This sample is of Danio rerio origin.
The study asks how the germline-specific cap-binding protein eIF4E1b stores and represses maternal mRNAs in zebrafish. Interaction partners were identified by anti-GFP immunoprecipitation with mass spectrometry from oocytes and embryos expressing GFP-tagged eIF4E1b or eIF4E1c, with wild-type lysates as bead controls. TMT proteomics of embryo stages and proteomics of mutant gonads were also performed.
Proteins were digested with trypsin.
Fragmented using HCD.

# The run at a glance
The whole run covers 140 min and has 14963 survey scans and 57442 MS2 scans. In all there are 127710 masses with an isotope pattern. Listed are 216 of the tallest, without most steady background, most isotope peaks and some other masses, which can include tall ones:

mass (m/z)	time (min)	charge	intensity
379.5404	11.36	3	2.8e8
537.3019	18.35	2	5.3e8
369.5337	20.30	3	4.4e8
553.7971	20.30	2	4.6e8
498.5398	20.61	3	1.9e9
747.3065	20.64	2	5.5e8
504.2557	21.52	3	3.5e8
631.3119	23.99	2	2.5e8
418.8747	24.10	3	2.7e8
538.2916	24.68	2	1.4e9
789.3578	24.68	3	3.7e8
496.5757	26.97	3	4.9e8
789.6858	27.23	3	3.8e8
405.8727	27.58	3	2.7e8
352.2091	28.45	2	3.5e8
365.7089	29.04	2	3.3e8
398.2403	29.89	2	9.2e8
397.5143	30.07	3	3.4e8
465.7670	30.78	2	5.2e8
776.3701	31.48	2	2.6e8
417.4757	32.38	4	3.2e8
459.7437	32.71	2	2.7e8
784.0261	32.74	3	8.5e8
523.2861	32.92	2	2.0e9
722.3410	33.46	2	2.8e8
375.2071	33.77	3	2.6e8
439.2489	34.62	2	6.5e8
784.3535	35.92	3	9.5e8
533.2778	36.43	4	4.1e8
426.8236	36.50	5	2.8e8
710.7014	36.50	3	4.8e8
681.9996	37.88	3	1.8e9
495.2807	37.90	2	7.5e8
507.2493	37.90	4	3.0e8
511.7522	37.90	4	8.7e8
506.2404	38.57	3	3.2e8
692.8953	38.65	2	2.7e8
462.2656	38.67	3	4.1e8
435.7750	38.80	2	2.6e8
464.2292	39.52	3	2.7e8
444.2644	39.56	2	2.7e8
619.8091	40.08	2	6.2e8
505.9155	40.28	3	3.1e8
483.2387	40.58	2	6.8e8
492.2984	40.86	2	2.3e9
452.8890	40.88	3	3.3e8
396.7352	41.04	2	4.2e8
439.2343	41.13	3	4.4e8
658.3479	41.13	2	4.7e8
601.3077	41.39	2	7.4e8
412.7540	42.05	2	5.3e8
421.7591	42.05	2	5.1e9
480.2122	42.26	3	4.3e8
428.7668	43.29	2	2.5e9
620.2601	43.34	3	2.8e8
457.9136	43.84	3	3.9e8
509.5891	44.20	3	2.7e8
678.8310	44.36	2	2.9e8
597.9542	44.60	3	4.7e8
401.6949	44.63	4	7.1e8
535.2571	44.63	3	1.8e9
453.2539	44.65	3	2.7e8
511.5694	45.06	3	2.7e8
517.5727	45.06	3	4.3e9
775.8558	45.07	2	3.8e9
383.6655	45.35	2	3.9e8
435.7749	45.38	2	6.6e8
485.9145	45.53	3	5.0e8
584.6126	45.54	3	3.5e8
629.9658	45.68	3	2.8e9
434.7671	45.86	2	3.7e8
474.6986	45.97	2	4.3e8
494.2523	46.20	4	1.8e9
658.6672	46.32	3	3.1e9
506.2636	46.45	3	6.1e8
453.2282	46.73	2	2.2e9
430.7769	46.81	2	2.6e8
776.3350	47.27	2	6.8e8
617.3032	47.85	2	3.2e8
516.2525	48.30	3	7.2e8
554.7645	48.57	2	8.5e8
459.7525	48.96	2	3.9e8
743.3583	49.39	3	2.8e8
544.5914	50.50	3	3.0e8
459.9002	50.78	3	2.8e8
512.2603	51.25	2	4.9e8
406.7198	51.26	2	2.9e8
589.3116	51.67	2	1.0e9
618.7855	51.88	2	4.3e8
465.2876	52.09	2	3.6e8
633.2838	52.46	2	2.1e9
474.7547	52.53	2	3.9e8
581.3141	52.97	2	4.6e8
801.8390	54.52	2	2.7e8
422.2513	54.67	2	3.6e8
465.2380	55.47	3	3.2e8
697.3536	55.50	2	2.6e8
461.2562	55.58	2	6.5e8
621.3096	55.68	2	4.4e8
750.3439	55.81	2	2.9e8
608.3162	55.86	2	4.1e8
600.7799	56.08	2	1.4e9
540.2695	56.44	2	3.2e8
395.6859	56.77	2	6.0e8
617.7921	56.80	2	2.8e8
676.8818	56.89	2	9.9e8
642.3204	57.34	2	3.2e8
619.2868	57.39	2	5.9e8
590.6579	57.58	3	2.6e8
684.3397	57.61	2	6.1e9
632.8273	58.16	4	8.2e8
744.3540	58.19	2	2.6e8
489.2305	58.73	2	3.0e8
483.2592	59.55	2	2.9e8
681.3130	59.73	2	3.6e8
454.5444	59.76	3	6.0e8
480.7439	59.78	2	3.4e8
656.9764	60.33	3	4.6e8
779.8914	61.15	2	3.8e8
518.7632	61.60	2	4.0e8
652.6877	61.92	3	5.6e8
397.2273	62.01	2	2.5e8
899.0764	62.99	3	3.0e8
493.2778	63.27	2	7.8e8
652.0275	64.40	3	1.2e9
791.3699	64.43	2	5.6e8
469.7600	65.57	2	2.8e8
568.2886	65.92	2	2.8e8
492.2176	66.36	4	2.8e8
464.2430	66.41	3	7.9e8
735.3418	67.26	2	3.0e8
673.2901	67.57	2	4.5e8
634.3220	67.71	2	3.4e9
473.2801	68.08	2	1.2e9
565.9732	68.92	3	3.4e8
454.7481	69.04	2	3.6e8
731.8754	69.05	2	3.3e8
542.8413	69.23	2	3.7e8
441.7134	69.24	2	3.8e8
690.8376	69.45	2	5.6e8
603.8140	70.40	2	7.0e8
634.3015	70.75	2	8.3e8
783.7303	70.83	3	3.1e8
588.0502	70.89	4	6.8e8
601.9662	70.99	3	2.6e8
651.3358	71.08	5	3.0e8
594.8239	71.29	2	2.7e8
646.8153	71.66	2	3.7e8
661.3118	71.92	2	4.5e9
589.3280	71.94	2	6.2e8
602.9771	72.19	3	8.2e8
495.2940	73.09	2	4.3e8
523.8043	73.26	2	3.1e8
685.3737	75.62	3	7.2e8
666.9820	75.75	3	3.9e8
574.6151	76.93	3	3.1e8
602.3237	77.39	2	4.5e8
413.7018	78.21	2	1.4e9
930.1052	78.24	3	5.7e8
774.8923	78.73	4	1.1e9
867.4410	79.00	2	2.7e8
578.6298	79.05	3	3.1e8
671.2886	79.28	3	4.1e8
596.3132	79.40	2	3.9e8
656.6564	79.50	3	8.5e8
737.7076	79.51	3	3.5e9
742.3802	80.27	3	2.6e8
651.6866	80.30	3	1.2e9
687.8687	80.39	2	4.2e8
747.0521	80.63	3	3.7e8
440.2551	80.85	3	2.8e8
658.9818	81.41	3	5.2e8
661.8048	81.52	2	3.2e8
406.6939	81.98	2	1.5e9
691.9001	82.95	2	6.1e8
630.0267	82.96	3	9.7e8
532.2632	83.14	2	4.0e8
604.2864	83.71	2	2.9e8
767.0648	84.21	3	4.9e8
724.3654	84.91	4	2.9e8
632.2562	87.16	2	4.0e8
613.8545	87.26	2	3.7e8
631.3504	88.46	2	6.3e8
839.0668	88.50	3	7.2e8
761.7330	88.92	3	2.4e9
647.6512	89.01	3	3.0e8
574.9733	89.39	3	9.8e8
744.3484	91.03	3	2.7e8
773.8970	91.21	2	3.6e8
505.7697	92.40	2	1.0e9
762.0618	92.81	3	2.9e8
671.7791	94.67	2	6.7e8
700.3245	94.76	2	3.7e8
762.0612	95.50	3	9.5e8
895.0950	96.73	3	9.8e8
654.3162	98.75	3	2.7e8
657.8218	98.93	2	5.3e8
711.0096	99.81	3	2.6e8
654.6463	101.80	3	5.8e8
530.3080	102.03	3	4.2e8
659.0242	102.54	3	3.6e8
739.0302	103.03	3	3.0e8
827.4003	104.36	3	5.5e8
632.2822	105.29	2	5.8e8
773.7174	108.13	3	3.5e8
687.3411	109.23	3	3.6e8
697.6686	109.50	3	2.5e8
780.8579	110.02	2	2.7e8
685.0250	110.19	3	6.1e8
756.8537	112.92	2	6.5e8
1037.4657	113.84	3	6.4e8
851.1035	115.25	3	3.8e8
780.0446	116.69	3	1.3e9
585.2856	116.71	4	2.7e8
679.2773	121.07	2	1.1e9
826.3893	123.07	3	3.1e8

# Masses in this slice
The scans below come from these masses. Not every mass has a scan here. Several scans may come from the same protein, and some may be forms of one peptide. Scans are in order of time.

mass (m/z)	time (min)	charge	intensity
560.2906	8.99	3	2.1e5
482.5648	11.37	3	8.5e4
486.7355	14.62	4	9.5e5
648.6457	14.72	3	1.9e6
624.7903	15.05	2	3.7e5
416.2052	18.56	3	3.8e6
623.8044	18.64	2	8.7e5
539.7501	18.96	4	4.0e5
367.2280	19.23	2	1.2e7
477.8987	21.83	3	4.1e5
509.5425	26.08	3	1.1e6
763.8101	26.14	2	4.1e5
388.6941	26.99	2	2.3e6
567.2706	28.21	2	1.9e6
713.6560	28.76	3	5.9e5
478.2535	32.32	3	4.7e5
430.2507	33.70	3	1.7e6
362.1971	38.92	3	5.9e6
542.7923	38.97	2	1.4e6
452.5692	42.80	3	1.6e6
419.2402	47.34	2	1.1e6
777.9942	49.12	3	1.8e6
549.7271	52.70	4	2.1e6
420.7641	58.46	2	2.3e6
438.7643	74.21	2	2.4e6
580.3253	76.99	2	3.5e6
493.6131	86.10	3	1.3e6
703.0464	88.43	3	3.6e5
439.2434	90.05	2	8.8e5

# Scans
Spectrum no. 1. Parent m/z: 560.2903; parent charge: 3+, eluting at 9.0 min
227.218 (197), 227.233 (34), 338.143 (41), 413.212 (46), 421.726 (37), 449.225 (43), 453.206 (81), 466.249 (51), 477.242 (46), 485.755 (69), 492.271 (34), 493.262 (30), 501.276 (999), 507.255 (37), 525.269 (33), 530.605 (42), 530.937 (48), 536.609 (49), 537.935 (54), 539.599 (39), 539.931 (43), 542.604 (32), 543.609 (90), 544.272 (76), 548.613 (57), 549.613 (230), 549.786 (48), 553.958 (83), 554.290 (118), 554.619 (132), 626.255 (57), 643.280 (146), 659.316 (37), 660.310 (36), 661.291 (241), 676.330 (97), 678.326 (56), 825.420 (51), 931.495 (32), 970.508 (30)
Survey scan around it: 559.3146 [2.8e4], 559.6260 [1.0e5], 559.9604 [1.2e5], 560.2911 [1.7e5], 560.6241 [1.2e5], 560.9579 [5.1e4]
Suggested sequence: not identified

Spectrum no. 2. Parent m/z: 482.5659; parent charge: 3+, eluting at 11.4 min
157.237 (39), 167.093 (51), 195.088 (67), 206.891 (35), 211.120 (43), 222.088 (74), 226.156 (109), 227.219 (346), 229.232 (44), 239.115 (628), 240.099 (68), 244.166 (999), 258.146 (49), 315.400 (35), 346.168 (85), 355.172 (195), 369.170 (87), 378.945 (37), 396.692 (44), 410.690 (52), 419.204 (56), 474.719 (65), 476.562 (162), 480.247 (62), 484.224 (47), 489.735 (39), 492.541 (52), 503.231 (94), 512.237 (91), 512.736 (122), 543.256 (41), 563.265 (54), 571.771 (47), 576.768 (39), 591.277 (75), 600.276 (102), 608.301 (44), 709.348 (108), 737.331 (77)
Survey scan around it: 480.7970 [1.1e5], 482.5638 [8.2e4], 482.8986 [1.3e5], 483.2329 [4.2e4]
Suggested sequence: ERQEGHTQGFEK
Probability: 0.90
From: Alkyl transferase (dhdds, Q6NXA2)
Fragment assignments: 258.146 [y2-H2O]; 346.168 [y6-H2O^2]; 369.170 [b6^2]; 410.690 [b7-H2O^2]; 474.719 [b8-H2O^2]; 476.562 [parent-H2O^3]; 480.247 [y4]; 503.231 [b9-H2O^2]; 512.237 [b9^2]; 543.256 [b4]; 571.771 [y10-H2O^2]; 576.768 [b10-H2O^2]; 591.277 [y5-NH3]; 600.276 [b5]; 608.301 [y5]; 709.348 [y6]; 737.331 [b6]

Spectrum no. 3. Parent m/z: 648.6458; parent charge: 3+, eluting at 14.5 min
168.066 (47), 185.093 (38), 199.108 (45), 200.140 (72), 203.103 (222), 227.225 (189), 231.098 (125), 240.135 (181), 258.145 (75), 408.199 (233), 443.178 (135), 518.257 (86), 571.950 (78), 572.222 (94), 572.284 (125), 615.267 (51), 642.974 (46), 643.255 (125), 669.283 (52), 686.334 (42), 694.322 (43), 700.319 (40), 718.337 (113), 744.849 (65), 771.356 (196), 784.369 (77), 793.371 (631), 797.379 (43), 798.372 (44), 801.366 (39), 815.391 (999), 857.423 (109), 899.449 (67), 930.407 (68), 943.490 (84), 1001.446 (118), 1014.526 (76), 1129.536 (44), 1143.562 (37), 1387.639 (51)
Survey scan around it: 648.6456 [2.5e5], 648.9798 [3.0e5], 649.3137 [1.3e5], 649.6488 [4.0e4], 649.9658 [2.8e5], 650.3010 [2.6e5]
Suggested sequence: TEKPTEDEAKPAENQEK
Probability: 0.99
From: Nuclear autoantigenic sperm protein (nasp, F1QNE0)
Fragment assignments: 199.108 [internal PT]; 200.140 [internal AK]; 203.103 [a2]; 231.098 [b2]; 258.145 [y2-H2O]; 408.199 [y7^2]; 443.178 [internal PTED]; 518.257 [y4]; 571.950 [y15^3]; 572.222 [internal PTEDE]; 572.284 [y10^2]; 642.974 [parent-NH3^3]; 643.255 [internal PTEDEA]; 669.283 [internal PAENQE]; 686.334 [b6]; 694.322 [y12^2]; 700.319 [y6-H2O]; 718.337 [y6]; 744.849 [y13^2]; 784.369 [y14-H2O^2]; 793.371 [y14^2]; 797.379 [y7-H2O]; 798.372 [y7-NH3]; 801.366 [b7]; 815.391 [y7]; 857.423 [y15^2]; 930.407 [b8]; 943.490 [y8]; 1001.446 [b9]; 1014.526 [y9]; 1129.536 [b10]; 1143.562 [y10]; 1387.639 [y12]

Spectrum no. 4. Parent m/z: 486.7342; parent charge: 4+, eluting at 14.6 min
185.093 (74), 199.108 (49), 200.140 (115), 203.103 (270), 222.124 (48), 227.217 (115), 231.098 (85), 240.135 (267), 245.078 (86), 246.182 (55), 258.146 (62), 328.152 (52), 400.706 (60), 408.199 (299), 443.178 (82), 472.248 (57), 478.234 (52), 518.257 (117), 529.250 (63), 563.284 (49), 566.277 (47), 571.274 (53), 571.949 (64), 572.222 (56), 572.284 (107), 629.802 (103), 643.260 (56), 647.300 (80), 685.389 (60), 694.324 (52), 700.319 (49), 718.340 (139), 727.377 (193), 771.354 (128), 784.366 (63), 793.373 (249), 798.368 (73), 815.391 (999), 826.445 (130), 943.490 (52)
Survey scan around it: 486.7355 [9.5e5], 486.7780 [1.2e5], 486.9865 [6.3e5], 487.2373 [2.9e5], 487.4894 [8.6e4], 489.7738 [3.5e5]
Same neutral mass as scan 3, in a different charge state and at about the same time. Shared peaks include that scan's y6, y7, y7^2, y8, y10^2, y12^2, y14^2 and y15^3.
Suggested sequence: TEKPTEDEAKPAENQEK
Probability: 0.99
From: Nuclear autoantigenic sperm protein (nasp, F1QNE0)
Fragment assignments: 199.108 [internal PT]; 200.140 [internal AK]; 203.103 [a2]; 231.098 [b2]; 245.078 [internal ED]; 258.146 [y2-H2O]; 328.152 [internal PTE]; 408.199 [y7^2]; 443.178 [internal PTED]; 472.248 [y8^2]; 518.257 [y4]; 529.250 [y14^3]; 563.284 [y10-H2O^2]; 571.949 [y15^3]; 572.222 [internal PTEDE]; 572.284 [y10^2]; 629.802 [y11^2]; 643.260 [internal PTEDEA]; 647.300 [y5]; 694.324 [y12^2]; 718.340 [y6]; 784.366 [y14-H2O^2]; 793.373 [y14^2]; 798.368 [y7-NH3]; 815.391 [y7]; 943.490 [y8]

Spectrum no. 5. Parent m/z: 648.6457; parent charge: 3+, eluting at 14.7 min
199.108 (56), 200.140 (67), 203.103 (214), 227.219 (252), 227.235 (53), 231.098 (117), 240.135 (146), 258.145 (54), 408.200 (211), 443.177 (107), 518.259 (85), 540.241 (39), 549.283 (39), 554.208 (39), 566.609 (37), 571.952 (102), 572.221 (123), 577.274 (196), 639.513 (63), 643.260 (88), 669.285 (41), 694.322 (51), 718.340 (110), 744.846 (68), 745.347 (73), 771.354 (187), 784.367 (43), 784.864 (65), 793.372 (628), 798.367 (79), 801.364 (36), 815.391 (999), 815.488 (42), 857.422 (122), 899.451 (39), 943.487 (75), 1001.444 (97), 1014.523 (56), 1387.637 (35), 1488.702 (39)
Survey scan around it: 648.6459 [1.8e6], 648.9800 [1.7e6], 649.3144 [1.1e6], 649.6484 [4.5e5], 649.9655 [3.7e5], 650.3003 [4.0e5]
The same precursor as scan 3 and at about the same time. The peaks in common include scan 3's y8, y9, y12, y12^2, y13^2, y14^2, y15^2 and y15^3.
Suggested sequence: TEKPTEDEAKPAENQEK
Probability: 0.99
From: Nuclear autoantigenic sperm protein (nasp, F1QNE0)
Fragment assignments: 199.108 [internal PT]; 200.140 [internal AK]; 203.103 [a2]; 231.098 [b2]; 258.145 [y2-H2O]; 408.200 [y7^2]; 443.177 [internal PTED]; 518.259 [y4]; 540.241 [internal PAENQ]; 571.952 [y15^3]; 572.221 [internal PTEDE]; 643.260 [internal PTEDEA]; 669.285 [internal PAENQE]; 694.322 [y12^2]; 718.340 [y6]; 744.846 [y13^2]; 745.347 [y13^2 M+1]; 784.367 [y14-H2O^2]; 784.864 [y14-NH3^2]; 793.372 [y14^2]; 798.367 [y7-NH3]; 801.364 [b7]; 815.391 [y7]; 857.422 [y15^2]; 943.487 [y8]; 1001.444 [b9]; 1014.523 [y9]; 1387.637 [y12]

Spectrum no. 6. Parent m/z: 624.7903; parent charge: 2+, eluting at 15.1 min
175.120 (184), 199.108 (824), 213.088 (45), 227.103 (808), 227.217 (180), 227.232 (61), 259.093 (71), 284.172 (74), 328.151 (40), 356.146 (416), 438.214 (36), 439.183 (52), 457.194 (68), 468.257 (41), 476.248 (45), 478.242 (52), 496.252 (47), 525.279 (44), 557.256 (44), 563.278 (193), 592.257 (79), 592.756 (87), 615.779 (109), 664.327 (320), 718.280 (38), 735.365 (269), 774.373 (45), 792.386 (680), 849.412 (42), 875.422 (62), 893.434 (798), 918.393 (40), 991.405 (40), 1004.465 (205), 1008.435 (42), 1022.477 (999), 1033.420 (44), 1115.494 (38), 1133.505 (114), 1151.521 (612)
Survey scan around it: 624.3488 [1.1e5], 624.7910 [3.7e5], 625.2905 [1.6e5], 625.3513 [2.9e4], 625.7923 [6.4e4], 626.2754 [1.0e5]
Suggested sequence: PEETGATSTAER
Probability: 0.99
From: Nuclear autoantigenic sperm protein (nasp, F1QNE0)
Fragment assignments: 175.120 [y1]; 199.108 [a2]; 227.103 [b2]; 259.093 [internal EE]; 328.151 [a3]; 356.146 [b3]; 438.214 [y9-H2O^2]; 439.183 [b4-H2O]; 457.194 [b4]; 476.248 [y4]; 563.278 [y5]; 615.779 [parent-H2O^2]; 664.327 [y6]; 735.365 [y7]; 774.373 [y8-H2O]; 792.386 [y8]; 875.422 [y9-H2O]; 893.434 [y9]; 1004.465 [y10-H2O]; 1022.477 [y10]; 1133.505 [y11-H2O]; 1151.521 [y11]

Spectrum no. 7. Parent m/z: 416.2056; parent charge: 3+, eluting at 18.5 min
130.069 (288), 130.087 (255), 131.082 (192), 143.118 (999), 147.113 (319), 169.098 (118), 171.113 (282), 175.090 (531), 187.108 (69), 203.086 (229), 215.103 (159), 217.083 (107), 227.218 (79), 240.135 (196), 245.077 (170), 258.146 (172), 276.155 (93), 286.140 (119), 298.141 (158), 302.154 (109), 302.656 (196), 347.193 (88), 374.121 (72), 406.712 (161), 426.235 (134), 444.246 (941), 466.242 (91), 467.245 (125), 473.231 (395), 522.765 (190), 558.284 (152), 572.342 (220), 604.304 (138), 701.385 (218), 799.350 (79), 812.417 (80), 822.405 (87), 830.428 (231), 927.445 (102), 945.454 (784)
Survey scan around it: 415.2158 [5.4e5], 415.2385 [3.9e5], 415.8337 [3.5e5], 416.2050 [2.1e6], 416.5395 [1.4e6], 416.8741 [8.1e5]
Suggested sequence: MAVDEEKPAEK
Probability: 0.99
From: Nuclear autoantigenic sperm protein (nasp, F1QNE0)
Fragment assignments: 130.069 [y2-NH3^2]; 130.087 [y1-NH3]; 143.118 [internal AV-CO]; 147.113 [y1]; 169.098 [internal PA]; 171.113 [internal AV]; 175.090 [a2]; 187.108 [internal VD-CO]; 203.086 [b2]; 215.103 [internal VD]; 217.083 [internal DE-CO]; 245.077 [internal DE]; 258.146 [y2-H2O]; 276.155 [y2]; 286.140 [internal AVD]; 298.141 [internal PAE]; 302.154 [b3]; 347.193 [y3]; 374.121 [internal DEE]; 406.712 [y7-H2O^2]; 426.235 [y4-H2O]; 444.246 [y4]; 473.231 [y8^2]; 522.765 [y9^2]; 558.284 [y10^2]; 572.342 [y5]; 701.385 [y6]; 812.417 [y7-H2O]; 830.428 [y7]; 927.445 [y8-H2O]; 945.454 [y8]

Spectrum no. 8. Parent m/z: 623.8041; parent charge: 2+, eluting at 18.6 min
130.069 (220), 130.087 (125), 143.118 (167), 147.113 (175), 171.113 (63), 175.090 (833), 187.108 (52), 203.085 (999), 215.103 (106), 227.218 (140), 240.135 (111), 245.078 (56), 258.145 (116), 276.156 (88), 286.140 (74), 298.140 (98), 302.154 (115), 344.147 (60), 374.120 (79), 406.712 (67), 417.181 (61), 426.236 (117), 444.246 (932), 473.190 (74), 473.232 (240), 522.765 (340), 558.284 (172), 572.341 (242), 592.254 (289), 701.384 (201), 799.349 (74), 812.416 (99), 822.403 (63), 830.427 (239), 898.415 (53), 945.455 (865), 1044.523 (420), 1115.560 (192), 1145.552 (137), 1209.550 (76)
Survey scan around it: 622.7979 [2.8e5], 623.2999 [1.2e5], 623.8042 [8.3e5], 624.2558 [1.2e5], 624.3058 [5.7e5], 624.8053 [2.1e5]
Same neutral mass as scan 7, at another charge and at about the same time. Recurring here: scan 7's y4, y5, y6, y7, y8, y8^2, y9^2 and y10^2.
Suggested sequence: MAVDEEKPAEK
Probability: 0.99
From: Nuclear autoantigenic sperm protein (nasp, F1QNE0)
Fragment assignments: 130.087 [y1-NH3]; 143.118 [internal AV-CO]; 147.113 [y1]; 171.113 [internal AV]; 175.090 [a2]; 187.108 [internal VD-CO]; 203.085 [b2]; 215.103 [internal VD]; 245.078 [internal DE]; 258.145 [y2-H2O]; 276.156 [y2]; 286.140 [internal AVD]; 298.140 [internal PAE]; 302.154 [b3]; 344.147 [internal VDE]; 374.120 [internal DEE]; 406.712 [y7-H2O^2]; 417.181 [b4]; 426.236 [y4-H2O]; 444.246 [y4]; 473.190 [internal VDEE]; 473.232 [y8^2]; 522.765 [y9^2]; 558.284 [y10^2]; 572.341 [y5]; 701.384 [y6]; 812.416 [y7-H2O]; 830.427 [y7]; 945.455 [y8]; 1044.523 [y9]; 1115.560 [y10]

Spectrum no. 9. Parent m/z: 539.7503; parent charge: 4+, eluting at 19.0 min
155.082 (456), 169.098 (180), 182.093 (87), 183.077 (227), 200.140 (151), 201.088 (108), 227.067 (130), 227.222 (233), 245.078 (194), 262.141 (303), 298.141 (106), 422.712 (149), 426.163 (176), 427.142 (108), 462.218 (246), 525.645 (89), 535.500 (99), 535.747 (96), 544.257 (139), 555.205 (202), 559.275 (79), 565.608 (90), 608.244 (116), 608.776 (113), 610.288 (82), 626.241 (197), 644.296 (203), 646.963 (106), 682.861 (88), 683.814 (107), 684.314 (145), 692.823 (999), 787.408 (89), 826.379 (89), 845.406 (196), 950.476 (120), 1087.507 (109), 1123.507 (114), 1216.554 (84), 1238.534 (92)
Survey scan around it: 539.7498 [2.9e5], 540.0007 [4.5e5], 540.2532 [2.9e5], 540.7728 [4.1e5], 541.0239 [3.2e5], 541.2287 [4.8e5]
Suggested sequence: QAEDEAKPAENEERPAEDK
Probability: 0.90
From: Nuclear autoantigenic sperm protein (nasp, F1QNE0)
Fragment assignments: 169.098 [internal PA]; 182.093 [b2-H2O]; 183.077 [b2-NH3]; 200.140 [internal AK]; 201.088 [internal AE]; 227.067 [internal ED-H2O]; 245.078 [internal ED]; 262.141 [y2]; 298.141 [internal PAE]; 422.712 [y7^2]; 426.163 [b4-H2O]; 427.142 [b4-NH3]; 462.218 [y4]; 535.500 [parent-NH3^4]; 535.747 [y9-NH3^2]; 544.257 [y9^2]; 555.205 [b5-H2O]; 559.275 [y5]; 608.776 [y10^2]; 626.241 [b6-H2O]; 644.296 [y11^2]; 683.814 [y12-H2O^2]; 684.314 [y12-NH3^2]; 692.823 [y12^2]; 1087.507 [y9]; 1216.554 [y10]

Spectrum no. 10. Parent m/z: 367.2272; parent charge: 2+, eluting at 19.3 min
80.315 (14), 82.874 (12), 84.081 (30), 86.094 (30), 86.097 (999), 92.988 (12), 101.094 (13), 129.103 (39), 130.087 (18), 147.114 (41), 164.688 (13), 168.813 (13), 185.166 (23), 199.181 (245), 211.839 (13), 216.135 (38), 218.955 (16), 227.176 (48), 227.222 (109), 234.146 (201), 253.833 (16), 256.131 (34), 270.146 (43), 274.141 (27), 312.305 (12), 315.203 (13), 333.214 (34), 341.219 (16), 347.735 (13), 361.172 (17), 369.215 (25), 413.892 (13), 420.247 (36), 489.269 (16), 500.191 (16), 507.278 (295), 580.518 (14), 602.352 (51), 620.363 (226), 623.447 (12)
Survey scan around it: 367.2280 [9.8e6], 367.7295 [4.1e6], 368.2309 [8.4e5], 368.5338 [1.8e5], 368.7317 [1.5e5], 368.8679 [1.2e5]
Suggested sequence: ILSSVSK
Probability: 0.99
From: RRP15-like protein (rrp15, Q7ZV20)
Fragment assignments: 84.081 [imm K-NH3]; 86.097 [imm L/I]; 129.103 [y1-H2O]; 130.087 [y1-NH3]; 147.114 [y1]; 199.181 [a2]; 216.135 [y2-H2O]; 227.176 [b2]; 234.146 [y2]; 256.131 [internal SSV-H2O]; 274.141 [internal SSV]; 315.203 [y3-H2O]; 333.214 [y3]; 361.172 [internal SSVS]; 420.247 [y4]; 489.269 [y5-H2O]; 507.278 [y5]; 602.352 [y6-H2O]; 620.363 [y6]

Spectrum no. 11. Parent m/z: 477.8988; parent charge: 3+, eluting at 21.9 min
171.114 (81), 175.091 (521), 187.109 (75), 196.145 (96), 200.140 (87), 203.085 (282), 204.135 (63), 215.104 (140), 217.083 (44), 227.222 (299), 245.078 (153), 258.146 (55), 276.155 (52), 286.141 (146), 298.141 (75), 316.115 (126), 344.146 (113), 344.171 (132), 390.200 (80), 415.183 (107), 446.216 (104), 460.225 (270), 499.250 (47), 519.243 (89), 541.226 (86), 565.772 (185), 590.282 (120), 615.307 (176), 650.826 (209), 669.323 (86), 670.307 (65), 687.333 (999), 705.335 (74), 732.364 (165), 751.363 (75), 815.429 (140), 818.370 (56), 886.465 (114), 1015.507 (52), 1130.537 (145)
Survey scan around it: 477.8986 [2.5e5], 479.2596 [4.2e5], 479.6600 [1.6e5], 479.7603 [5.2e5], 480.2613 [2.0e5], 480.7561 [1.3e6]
Suggested sequence: MAVDEAKPAENEK
Probability: 0.99
From: Nuclear autoantigenic sperm protein (nasp, F1QNE0)
Fragment assignments: 171.114 [internal AV]; 175.091 [a2]; 187.109 [internal VD-CO]; 200.140 [internal AK]; 203.085 [b2]; 215.104 [internal VD]; 217.083 [internal DE-CO]; 245.078 [internal DE]; 258.146 [y2-H2O]; 276.155 [y2]; 286.141 [internal AVD]; 298.141 [internal PAE]; 316.115 [internal DEA]; 344.146 [internal VDE]; 344.171 [y6^2]; 390.200 [y3]; 415.183 [internal AVDE]; 499.250 [y9-H2O^2]; 519.243 [y4]; 541.226 [internal PAENE]; 565.772 [y10^2]; 590.282 [y5]; 615.307 [y11^2]; 650.826 [y12^2]; 669.323 [y6-H2O]; 670.307 [y6-NH3]; 687.333 [y6]; 815.429 [y7]; 886.465 [y8]; 1015.507 [y9]; 1130.537 [y10]

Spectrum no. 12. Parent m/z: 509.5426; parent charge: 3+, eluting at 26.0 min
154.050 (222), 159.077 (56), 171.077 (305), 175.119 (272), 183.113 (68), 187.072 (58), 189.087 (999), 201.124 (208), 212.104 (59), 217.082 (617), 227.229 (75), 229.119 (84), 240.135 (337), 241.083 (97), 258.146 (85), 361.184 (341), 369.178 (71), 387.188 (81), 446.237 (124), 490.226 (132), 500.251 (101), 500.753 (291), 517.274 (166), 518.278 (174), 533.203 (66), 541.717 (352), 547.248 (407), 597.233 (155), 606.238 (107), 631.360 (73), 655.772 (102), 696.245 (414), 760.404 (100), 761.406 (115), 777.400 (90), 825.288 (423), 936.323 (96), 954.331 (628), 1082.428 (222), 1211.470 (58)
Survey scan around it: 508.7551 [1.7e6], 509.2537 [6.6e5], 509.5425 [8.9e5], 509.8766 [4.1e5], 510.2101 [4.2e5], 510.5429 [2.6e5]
Suggested sequence: SEVEKEEC[+45.9877]GEGER
Probability: 0.90
From: Nuclear autoantigenic sperm protein (nasp, F1QNE0)
Fragment assignments: 159.077 [internal GE-CO]; 175.119 [y1]; 187.072 [internal GE]; 189.087 [a2]; 201.124 [internal EV-CO]; 217.082 [b2]; 229.119 [internal EV]; 240.135 [internal EK-H2O]; 258.146 [internal EK]; 361.184 [y3]; 369.178 [internal EKE-H2O]; 387.188 [internal EKE]; 490.226 [y4]; 533.203 [y9-NH3^2]; 541.717 [y9^2]; 547.248 [y5]; 597.233 [y10-H2O^2]; 606.238 [y10^2]; 655.772 [y11^2]; 696.245 [y6]; 825.288 [y7]; 936.323 [y8-H2O]; 954.331 [y8]; 1082.428 [y9]; 1211.470 [y10]

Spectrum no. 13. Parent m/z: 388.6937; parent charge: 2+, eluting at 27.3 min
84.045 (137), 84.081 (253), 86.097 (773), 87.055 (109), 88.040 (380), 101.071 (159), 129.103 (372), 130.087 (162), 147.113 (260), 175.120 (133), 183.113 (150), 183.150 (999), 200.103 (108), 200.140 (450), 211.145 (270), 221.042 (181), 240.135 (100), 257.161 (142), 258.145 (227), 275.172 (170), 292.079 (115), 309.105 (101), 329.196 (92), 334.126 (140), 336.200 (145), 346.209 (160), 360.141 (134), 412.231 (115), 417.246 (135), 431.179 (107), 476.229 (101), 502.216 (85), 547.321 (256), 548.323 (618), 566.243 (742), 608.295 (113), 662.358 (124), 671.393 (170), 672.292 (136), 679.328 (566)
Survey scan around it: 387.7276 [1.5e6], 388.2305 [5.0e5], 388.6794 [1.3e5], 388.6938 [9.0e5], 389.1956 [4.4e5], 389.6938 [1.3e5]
Suggested sequence: none found

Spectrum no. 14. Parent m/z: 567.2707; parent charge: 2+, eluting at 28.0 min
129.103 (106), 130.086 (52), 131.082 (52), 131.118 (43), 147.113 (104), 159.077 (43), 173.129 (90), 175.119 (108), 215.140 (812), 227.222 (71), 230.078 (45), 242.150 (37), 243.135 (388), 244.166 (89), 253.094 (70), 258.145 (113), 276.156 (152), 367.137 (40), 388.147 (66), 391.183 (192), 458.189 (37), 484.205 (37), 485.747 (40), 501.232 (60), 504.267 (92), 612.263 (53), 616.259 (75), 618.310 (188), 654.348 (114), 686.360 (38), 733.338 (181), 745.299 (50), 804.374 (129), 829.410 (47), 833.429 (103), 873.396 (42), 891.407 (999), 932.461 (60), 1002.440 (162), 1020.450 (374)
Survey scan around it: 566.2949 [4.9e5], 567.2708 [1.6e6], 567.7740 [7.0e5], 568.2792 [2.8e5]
Suggested sequence: IESADNLDEK
Probability: 0.99
From: Nuclear autoantigenic sperm protein (nasp, F1QNE0)
Fragment assignments: 129.103 [y1-H2O]; 130.086 [y1-NH3]; 131.082 [internal SA-CO]; 147.113 [y1]; 159.077 [internal SA]; 215.140 [a2]; 230.078 [internal DN]; 243.135 [b2]; 258.145 [y2-H2O]; 276.156 [y2]; 388.147 [internal SADN]; 391.183 [y3]; 458.189 [internal DNLD]; 504.267 [y4]; 612.263 [b6-H2O]; 618.310 [y5]; 733.338 [y6]; 804.374 [y7]; 873.396 [y8-H2O]; 891.407 [y8]; 1002.440 [y9-H2O]; 1020.450 [y9]

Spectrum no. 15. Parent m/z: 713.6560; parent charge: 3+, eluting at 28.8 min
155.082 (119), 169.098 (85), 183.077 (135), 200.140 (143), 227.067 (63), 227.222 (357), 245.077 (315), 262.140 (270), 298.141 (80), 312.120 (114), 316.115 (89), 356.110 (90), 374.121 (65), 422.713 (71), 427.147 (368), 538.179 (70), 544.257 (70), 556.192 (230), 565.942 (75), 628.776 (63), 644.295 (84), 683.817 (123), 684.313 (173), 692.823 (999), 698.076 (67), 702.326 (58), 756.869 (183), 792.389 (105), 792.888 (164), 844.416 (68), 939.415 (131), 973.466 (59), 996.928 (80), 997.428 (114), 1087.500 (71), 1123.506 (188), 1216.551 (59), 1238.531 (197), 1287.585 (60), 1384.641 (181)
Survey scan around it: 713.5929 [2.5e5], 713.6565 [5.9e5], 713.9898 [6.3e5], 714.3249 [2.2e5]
Against scan 9, this peptide measures about 17.03 Da lighter. Recurring here: that scan's y2, y7^2, y9, y9^2, y10, y11^2 and y12^2.
Suggested sequence: [Gln->pyro-Glu]-QAEDEAKPAENEERPAEDK
Probability: 0.99
From: Nuclear autoantigenic sperm protein (nasp, F1QNE0)
Fragment assignments: 155.082 [a2]; 169.098 [internal PA]; 183.077 [b2]; 200.140 [internal AK]; 227.067 [internal ED-H2O]; 245.077 [internal ED]; 262.140 [y2]; 298.141 [internal PAE]; 312.120 [b3]; 316.115 [internal AED]; 356.110 [internal EDE-H2O]; 374.121 [internal EDE]; 422.713 [y7^2]; 427.147 [b4]; 538.179 [b5-H2O]; 544.257 [y9^2]; 556.192 [b5]; 644.295 [y11^2]; 683.817 [y12-H2O^2]; 684.313 [y12-NH3^2]; 692.823 [y12^2]; 756.869 [y13^2]; 792.389 [y14^2]; 792.888 [y14^2 M+1]; 844.416 [y7]; 939.415 [b17^2]; 973.466 [y8]; 996.928 [b18^2]; 997.428 [b18^2 M+1]; 1087.500 [y9]; 1216.551 [y10]; 1287.585 [y11]; 1384.641 [y12]

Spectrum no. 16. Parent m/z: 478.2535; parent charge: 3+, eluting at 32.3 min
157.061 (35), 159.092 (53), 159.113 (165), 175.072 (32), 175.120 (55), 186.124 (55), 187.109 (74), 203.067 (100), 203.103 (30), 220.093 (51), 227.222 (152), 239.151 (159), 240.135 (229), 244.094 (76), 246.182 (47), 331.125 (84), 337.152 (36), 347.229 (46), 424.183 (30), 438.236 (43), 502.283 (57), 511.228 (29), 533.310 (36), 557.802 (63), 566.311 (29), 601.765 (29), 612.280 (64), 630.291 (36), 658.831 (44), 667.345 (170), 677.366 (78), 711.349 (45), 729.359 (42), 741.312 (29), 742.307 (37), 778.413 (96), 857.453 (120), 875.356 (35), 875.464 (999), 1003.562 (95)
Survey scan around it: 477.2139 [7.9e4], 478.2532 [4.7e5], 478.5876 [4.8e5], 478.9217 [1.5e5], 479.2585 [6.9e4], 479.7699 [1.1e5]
Suggested sequence: VSDQKPTGSWTVK
Probability: 0.99
From: Nucleolar protein 11-like (nol11, Q4V9P9)
Fragment assignments: 159.092 [imm W]; 159.113 [a2]; 175.072 [internal SD-CO]; 187.109 [b2]; 203.067 [internal SD]; 244.094 [internal DQ]; 246.182 [y2]; 331.125 [internal SDQ]; 347.229 [y3]; 438.236 [y8^2]; 502.283 [y9^2]; 533.310 [y4]; 557.802 [y10-NH3^2]; 566.311 [y10^2]; 630.291 [internal PTGSWT]; 658.831 [y12-NH3^2]; 667.345 [y12^2]; 677.366 [y6]; 778.413 [y7]; 857.453 [y8-H2O]; 875.464 [y8]; 1003.562 [y9]

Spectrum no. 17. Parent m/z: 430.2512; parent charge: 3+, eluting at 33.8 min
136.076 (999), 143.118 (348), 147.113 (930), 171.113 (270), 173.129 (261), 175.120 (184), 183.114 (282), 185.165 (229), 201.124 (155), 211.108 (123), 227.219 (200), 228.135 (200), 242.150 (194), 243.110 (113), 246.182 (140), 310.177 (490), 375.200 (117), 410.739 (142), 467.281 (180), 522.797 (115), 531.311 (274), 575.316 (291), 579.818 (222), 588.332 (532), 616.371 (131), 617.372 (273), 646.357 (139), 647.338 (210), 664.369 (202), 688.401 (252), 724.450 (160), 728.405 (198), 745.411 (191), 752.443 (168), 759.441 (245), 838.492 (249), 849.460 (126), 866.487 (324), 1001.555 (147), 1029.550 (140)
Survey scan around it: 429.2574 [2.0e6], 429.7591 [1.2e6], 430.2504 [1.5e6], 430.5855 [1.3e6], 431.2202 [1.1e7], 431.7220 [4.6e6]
Suggested sequence: LNQLRPGTVYK
Probability: 0.99
From: Interleukin enhancer-binding factor 3a (ilf3a, F1QZW7)
Fragment assignments: 136.076 [imm Y]; 147.113 [y1]; 173.129 [internal TV-CO]; 183.114 [internal TV-H2O]; 201.124 [internal TV]; 211.108 [b2-NH3]; 228.135 [b2]; 242.150 [internal QL]; 243.110 [internal NQ]; 310.177 [y2]; 410.739 [y7^2]; 467.281 [y8^2]; 522.797 [y9-NH3^2]; 531.311 [y9^2]; 579.818 [y10-NH3^2]; 588.332 [y10^2]; 646.357 [y6-H2O]; 647.338 [y6-NH3]; 664.369 [y6]

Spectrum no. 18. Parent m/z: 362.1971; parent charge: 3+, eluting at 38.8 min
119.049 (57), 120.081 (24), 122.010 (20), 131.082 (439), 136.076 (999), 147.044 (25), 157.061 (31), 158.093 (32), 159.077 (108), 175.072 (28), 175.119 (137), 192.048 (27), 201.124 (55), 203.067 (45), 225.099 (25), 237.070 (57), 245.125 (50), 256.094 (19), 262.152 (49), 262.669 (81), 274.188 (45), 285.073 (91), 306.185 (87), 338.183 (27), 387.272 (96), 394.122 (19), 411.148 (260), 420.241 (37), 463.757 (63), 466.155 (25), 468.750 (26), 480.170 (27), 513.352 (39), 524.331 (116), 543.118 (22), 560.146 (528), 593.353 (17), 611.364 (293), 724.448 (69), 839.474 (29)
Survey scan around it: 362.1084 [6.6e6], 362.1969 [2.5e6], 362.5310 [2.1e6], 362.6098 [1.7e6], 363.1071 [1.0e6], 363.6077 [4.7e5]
Suggested sequence: SASDISHLVR
Probability: 0.99
From: Nuclear autoantigenic sperm protein (nasp, F1QNE0)
Fragment assignments: 131.082 [a2]; 158.093 [y1-NH3]; 159.077 [b2]; 175.119 [y1]; 262.669 [y4^2]; 274.188 [y2]; 306.185 [y5^2]; 338.183 [internal ISH]; 387.272 [y3]; 420.241 [y7^2]; 463.757 [y8^2]; 524.331 [y4]; 593.353 [y5-H2O]; 611.364 [y5]; 724.448 [y6]; 839.474 [y7]

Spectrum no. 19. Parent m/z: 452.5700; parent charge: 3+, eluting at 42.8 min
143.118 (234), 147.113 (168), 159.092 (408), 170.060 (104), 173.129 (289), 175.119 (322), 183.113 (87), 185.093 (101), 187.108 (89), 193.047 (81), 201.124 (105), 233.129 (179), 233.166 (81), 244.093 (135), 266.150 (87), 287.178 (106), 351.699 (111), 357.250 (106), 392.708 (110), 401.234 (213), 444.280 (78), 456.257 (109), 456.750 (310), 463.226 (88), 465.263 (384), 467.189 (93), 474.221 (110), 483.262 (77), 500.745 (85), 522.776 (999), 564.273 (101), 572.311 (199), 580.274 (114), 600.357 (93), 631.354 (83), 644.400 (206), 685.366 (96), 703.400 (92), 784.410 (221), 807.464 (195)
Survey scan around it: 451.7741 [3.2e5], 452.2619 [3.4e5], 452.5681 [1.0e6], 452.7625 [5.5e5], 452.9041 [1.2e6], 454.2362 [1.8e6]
Suggested sequence: DVDHIIVTNSSR
Probability: 0.80
From: Nucleolar protein 11-like (nol11, Q4V9P9), if the peptide is right
Fragment assignments: 175.119 [y1]; 187.108 [a2]; 463.226 [y4]; 467.189 [b4]; 564.273 [y5]; 580.274 [b5]

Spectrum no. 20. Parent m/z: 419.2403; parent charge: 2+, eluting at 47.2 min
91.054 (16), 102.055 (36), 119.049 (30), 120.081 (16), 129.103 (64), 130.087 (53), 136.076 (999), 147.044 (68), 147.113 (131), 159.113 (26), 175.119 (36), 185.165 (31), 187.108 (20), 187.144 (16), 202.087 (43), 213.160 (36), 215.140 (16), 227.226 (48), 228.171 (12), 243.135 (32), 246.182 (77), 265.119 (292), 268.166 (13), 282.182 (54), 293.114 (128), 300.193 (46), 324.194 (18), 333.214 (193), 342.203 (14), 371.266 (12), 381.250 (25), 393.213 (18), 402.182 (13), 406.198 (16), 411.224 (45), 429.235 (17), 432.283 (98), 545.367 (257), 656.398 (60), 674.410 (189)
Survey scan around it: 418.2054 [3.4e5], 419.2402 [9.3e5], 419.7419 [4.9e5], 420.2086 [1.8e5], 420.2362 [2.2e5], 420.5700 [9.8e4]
Suggested sequence: YELVSVK
Probability: 0.99
From: Interleukin enhancer-binding factor 3a (ilf3a, F1QZW7)
Fragment assignments: 102.055 [imm E]; 129.103 [y1-H2O]; 130.087 [y1-NH3]; 136.076 [imm Y]; 147.113 [y1]; 159.113 [internal VS-CO]; 185.165 [internal LV-CO]; 187.108 [internal VS]; 213.160 [internal LV]; 215.140 [internal EL-CO]; 228.171 [y2-H2O]; 243.135 [internal EL]; 246.182 [y2]; 265.119 [a2]; 282.182 [internal LVS-H2O]; 293.114 [b2]; 300.193 [internal LVS]; 324.194 [internal ELV-H2O]; 333.214 [y3]; 342.203 [internal ELV]; 406.198 [b3]; 429.235 [internal ELVS]; 432.283 [y4]; 545.367 [y5]; 656.398 [y6-H2O]; 674.410 [y6]

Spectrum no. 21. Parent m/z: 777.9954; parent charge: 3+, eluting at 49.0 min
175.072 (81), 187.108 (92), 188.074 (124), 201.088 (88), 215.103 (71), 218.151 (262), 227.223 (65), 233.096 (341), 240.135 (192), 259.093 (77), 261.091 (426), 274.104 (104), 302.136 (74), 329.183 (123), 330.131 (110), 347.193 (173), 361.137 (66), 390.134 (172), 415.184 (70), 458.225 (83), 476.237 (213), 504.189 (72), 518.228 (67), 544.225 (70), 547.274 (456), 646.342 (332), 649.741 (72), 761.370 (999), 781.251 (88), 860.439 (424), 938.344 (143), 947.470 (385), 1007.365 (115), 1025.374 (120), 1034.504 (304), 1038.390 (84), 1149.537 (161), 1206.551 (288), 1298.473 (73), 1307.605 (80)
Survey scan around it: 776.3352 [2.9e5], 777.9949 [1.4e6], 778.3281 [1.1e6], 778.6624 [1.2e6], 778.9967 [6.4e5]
Suggested sequence: MEEKPC[+45.9877]SSSTGDSSVDVAEEAK
Probability: 0.90
From: Nuclear autoantigenic sperm protein (nasp, F1QNE0)
Fragment assignments: 175.072 [internal SS]; 187.108 [internal SV]; 201.088 [internal AE]; 215.103 [internal VD]; 218.151 [y2]; 233.096 [a2]; 259.093 [internal EE]; 261.091 [b2]; 274.104 [internal TGD]; 302.136 [internal SVD]; 329.183 [y3-H2O]; 330.131 [internal AEE]; 347.193 [y3]; 361.137 [internal STGD]; 390.134 [b3]; 415.184 [internal DVAE]; 458.225 [y4-H2O]; 476.237 [y4]; 504.189 [b9-H2O^2]; 518.228 [b4]; 547.274 [y5]; 646.342 [y6]; 649.741 [b12^2]; 761.370 [y7]; 860.439 [y8]; 938.344 [b8]; 947.470 [y9]; 1007.365 [b9-H2O]; 1025.374 [b9]; 1034.504 [y10]; 1149.537 [y11]; 1206.551 [y12]; 1298.473 [b12]; 1307.605 [y13]

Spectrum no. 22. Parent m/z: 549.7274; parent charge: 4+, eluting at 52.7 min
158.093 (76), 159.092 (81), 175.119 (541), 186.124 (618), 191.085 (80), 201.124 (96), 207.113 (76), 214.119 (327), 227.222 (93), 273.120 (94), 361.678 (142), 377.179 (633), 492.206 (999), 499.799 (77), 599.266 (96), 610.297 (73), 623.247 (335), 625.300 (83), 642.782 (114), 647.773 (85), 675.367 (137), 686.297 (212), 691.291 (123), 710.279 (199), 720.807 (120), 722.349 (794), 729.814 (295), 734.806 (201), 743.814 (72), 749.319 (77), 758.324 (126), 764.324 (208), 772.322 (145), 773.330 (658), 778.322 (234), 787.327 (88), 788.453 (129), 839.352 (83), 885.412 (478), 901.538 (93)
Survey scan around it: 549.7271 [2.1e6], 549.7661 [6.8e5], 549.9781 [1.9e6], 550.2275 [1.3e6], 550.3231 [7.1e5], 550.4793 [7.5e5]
Suggested sequence: no confident match

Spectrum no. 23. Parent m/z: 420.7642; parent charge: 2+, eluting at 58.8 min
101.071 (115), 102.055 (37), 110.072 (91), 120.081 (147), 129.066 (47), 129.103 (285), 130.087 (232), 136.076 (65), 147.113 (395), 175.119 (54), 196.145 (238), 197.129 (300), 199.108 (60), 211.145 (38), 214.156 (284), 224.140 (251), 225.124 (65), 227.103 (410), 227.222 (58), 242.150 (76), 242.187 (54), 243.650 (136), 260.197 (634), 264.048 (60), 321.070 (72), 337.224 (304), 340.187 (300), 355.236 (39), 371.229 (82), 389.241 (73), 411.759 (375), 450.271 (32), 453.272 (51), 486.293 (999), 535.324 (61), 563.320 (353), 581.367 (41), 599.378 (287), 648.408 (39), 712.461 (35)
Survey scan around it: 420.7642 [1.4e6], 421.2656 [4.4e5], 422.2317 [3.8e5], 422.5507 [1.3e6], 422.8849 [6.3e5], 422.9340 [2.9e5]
Suggested sequence: QLLPEIK
Probability: 0.50
Other contenders: QLLPELK (prob. 0.50)
I/L variants: identical fragment masses.
From: Nuclear autoantigenic sperm protein (nasp, F1QNE0)
Fragment assignments for the first candidate: 101.071 [a1]; 102.055 [imm E]; 129.103 [y1-H2O]; 130.087 [y1-NH3]; 147.113 [y1]; 199.108 [internal PE-CO]; 211.145 [internal LP]; 214.156 [a2]; 224.140 [b2-H2O]; 225.124 [b2-NH3]; 227.103 [internal PE]; 242.150 [b2]; 242.187 [y2-H2O]; 243.650 [y4^2]; 260.197 [y2]; 337.224 [b3-H2O]; 340.187 [internal LPE]; 355.236 [b3]; 371.229 [y3-H2O]; 389.241 [y3]; 411.759 [parent-H2O^2]; 453.272 [internal LLPE]; 486.293 [y4]; 563.320 [b5-H2O]; 581.367 [y5-H2O]; 599.378 [y5]; 712.461 [y6]

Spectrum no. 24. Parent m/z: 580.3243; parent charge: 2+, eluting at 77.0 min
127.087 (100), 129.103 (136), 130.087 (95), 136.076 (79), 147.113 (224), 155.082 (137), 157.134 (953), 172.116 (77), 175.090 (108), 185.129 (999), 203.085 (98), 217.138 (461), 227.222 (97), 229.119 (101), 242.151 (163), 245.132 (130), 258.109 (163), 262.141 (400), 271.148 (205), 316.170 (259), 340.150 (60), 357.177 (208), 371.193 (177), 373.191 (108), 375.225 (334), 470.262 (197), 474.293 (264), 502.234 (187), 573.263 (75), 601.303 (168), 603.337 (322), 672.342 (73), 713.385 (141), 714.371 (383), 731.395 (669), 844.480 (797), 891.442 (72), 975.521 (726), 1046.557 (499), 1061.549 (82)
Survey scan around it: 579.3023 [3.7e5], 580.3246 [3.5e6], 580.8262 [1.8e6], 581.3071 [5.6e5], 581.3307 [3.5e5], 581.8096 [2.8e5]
Suggested sequence: LAMLQEVIDK
Probability: 0.99
From: Nuclear autoantigenic sperm protein (nasp, F1QNE0)
Fragment assignments: 129.103 [y1-H2O]; 130.087 [y1-NH3]; 147.113 [y1]; 157.134 [a2]; 175.090 [internal AM-CO]; 185.129 [b2]; 203.085 [internal AM]; 217.138 [internal ML-CO]; 229.119 [internal EV]; 242.151 [internal LQ]; 245.132 [internal ML]; 258.109 [internal QE]; 262.141 [y2]; 316.170 [b3]; 357.177 [internal QEV]; 371.193 [internal LQE]; 373.191 [internal MLQ]; 375.225 [y3]; 470.262 [internal LQEV]; 474.293 [y4]; 502.234 [internal MLQE]; 603.337 [y5]; 713.385 [y6-H2O]; 714.371 [y6-NH3]; 731.395 [y6]; 844.480 [y7]; 975.521 [y8]; 1046.557 [y9]

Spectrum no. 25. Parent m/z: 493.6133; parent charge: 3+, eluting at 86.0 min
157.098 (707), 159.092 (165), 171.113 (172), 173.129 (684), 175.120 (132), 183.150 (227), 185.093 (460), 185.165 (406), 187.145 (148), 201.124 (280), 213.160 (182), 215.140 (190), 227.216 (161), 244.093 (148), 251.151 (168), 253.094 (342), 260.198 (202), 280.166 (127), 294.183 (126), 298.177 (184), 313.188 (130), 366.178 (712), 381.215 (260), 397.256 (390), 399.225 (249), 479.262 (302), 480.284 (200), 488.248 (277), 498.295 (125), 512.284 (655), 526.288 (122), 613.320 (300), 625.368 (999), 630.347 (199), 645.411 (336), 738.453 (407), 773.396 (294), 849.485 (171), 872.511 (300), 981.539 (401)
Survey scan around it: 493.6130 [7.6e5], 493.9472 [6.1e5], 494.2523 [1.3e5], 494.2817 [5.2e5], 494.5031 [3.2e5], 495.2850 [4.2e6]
Suggested sequence: SPLTVDQLIDHIK
Probability: 0.98
From: Nucleolar protein 11-like (nol11, Q4V9P9)
Fragment assignments: 157.098 [a2]; 173.129 [internal TV-CO]; 185.093 [b2]; 187.145 [internal LT-CO]; 201.124 [internal TV]; 215.140 [internal LT]; 244.093 [internal DQ]; 251.151 [internal HI]; 253.094 [internal DH]; 260.198 [y2]; 280.166 [b3-H2O]; 298.177 [b3]; 313.188 [y5^2]; 366.178 [internal IDH]; 381.215 [b4-H2O]; 397.256 [y3]; 399.225 [b4]; 479.262 [internal LIDH]; 480.284 [b5-H2O]; 498.295 [b5]; 512.284 [y4]; 526.288 [internal PLTVD]; 613.320 [b6]; 625.368 [y5]; 738.453 [y6]; 849.485 [y7-NH3]; 981.539 [y8]

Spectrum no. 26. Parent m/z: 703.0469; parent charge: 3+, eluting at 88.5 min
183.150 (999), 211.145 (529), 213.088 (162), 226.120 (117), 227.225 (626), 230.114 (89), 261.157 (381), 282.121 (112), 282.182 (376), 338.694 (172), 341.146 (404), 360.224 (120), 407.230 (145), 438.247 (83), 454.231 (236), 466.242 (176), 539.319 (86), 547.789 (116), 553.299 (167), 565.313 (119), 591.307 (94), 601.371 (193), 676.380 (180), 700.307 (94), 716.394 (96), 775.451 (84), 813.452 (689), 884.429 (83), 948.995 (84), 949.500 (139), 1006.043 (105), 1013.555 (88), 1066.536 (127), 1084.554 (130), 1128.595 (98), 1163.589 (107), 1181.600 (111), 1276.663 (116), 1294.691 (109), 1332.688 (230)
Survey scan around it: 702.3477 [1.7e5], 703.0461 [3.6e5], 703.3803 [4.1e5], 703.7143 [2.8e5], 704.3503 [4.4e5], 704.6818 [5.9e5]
Suggested sequence: no confident match

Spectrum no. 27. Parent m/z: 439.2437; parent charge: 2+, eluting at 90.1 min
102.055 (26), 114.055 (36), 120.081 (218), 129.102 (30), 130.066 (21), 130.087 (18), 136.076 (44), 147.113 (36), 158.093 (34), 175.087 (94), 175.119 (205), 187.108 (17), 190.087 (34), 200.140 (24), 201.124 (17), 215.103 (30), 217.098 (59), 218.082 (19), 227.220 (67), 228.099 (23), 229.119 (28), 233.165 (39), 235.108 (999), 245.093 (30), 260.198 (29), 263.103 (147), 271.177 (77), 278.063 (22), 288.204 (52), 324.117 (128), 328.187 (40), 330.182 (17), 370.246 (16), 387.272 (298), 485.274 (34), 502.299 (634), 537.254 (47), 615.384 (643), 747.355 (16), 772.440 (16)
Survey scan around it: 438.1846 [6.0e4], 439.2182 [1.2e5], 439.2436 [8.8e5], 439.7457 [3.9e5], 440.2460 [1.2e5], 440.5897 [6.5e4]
Suggested sequence: DFIDVLR
Probability: 0.99
From: RRP15-like protein (rrp15, Q7ZV20)
Fragment assignments: 120.081 [imm F]; 158.093 [y1-NH3]; 175.119 [y1]; 187.108 [internal DV-CO]; 201.124 [internal ID-CO]; 215.103 [internal DV]; 229.119 [internal ID]; 235.108 [a2]; 245.093 [b2-H2O]; 263.103 [b2]; 271.177 [y2-NH3]; 288.204 [y2]; 328.187 [internal IDV]; 370.246 [y3-NH3]; 387.272 [y3]; 485.274 [y4-NH3]; 502.299 [y4]; 615.384 [y5]

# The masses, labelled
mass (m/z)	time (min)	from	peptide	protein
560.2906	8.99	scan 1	not assigned	-
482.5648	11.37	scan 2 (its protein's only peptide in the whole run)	ERQEGHTQGFEK	dhdds (rests on one peptide)
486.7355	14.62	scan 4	TEKPTEDEAKPAENQEK	nasp
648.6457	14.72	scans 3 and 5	TEKPTEDEAKPAENQEK	nasp
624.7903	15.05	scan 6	PEETGATSTAER	nasp
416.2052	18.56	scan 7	MAVDEEKPAEK	nasp
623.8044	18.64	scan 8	MAVDEEKPAEK	nasp
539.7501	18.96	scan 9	QAEDEAKPAENEERPAEDK	nasp
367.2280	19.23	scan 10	ILSSVSK	rrp15
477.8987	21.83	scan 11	MAVDEAKPAENEK	nasp
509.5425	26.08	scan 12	SEVEKEEC[+45.9877]GEGER	nasp
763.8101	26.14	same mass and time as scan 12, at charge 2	SEVEKEEC[+45.9877]GEGER	nasp
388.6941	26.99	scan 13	not assigned	-
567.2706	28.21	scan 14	IESADNLDEK	nasp
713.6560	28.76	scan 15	[Gln->pyro-Glu]-QAEDEAKPAENEERPAEDK	nasp
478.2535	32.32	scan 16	VSDQKPTGSWTVK	nol11
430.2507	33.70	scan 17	LNQLRPGTVYK	ilf3a
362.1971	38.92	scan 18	SASDISHLVR	nasp
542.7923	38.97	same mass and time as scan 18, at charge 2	SASDISHLVR	nasp
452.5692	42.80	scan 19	DVDHIIVTNSSR (uncertain)	nol11, if the peptide is right
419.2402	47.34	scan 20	YELVSVK	ilf3a
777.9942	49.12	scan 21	MEEKPC[+45.9877]SSSTGDSSVDVAEEAK	nasp
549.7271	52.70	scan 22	not assigned	-
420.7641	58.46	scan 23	QLLPEIK (I or L uncertain)	nasp
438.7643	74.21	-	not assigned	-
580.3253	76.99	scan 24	LAMLQEVIDK	nasp
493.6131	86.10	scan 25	SPLTVDQLIDHIK	nol11
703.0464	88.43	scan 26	not assigned	-
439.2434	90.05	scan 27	DFIDVLR	rrp15

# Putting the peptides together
- Scans 3, 4, 5, 6, 7, 8, 9, 11, 12, 14, 15, 18, 21, 23 and 24: 11 peptides of Nuclear autoantigenic sperm protein (nasp, F1QNE0). These scans cover residues 2-35, 120-129, 149-161, 186-213, 217-229, 248-266, 462-471, 490-496 and 557-566 of its 622 residues.
- Scans 10 and 27: 2 peptides of RRP15-like protein (rrp15, Q7ZV20). These scans cover residues 173-179 and 181-187 of its 249 residues.
- Scans 16 and 25: 2 peptides of Nucleolar protein 11-like (nol11, Q4V9P9). These scans cover residues 50-62 and 396-408 of its 708 residues. Scan 19 may belong here too.
- Scans 17 and 20: 2 peptides of Interleukin enhancer-binding factor 3a (ilf3a, F1QZW7). These scans cover residues 466-476 and 587-593 of its 820 residues.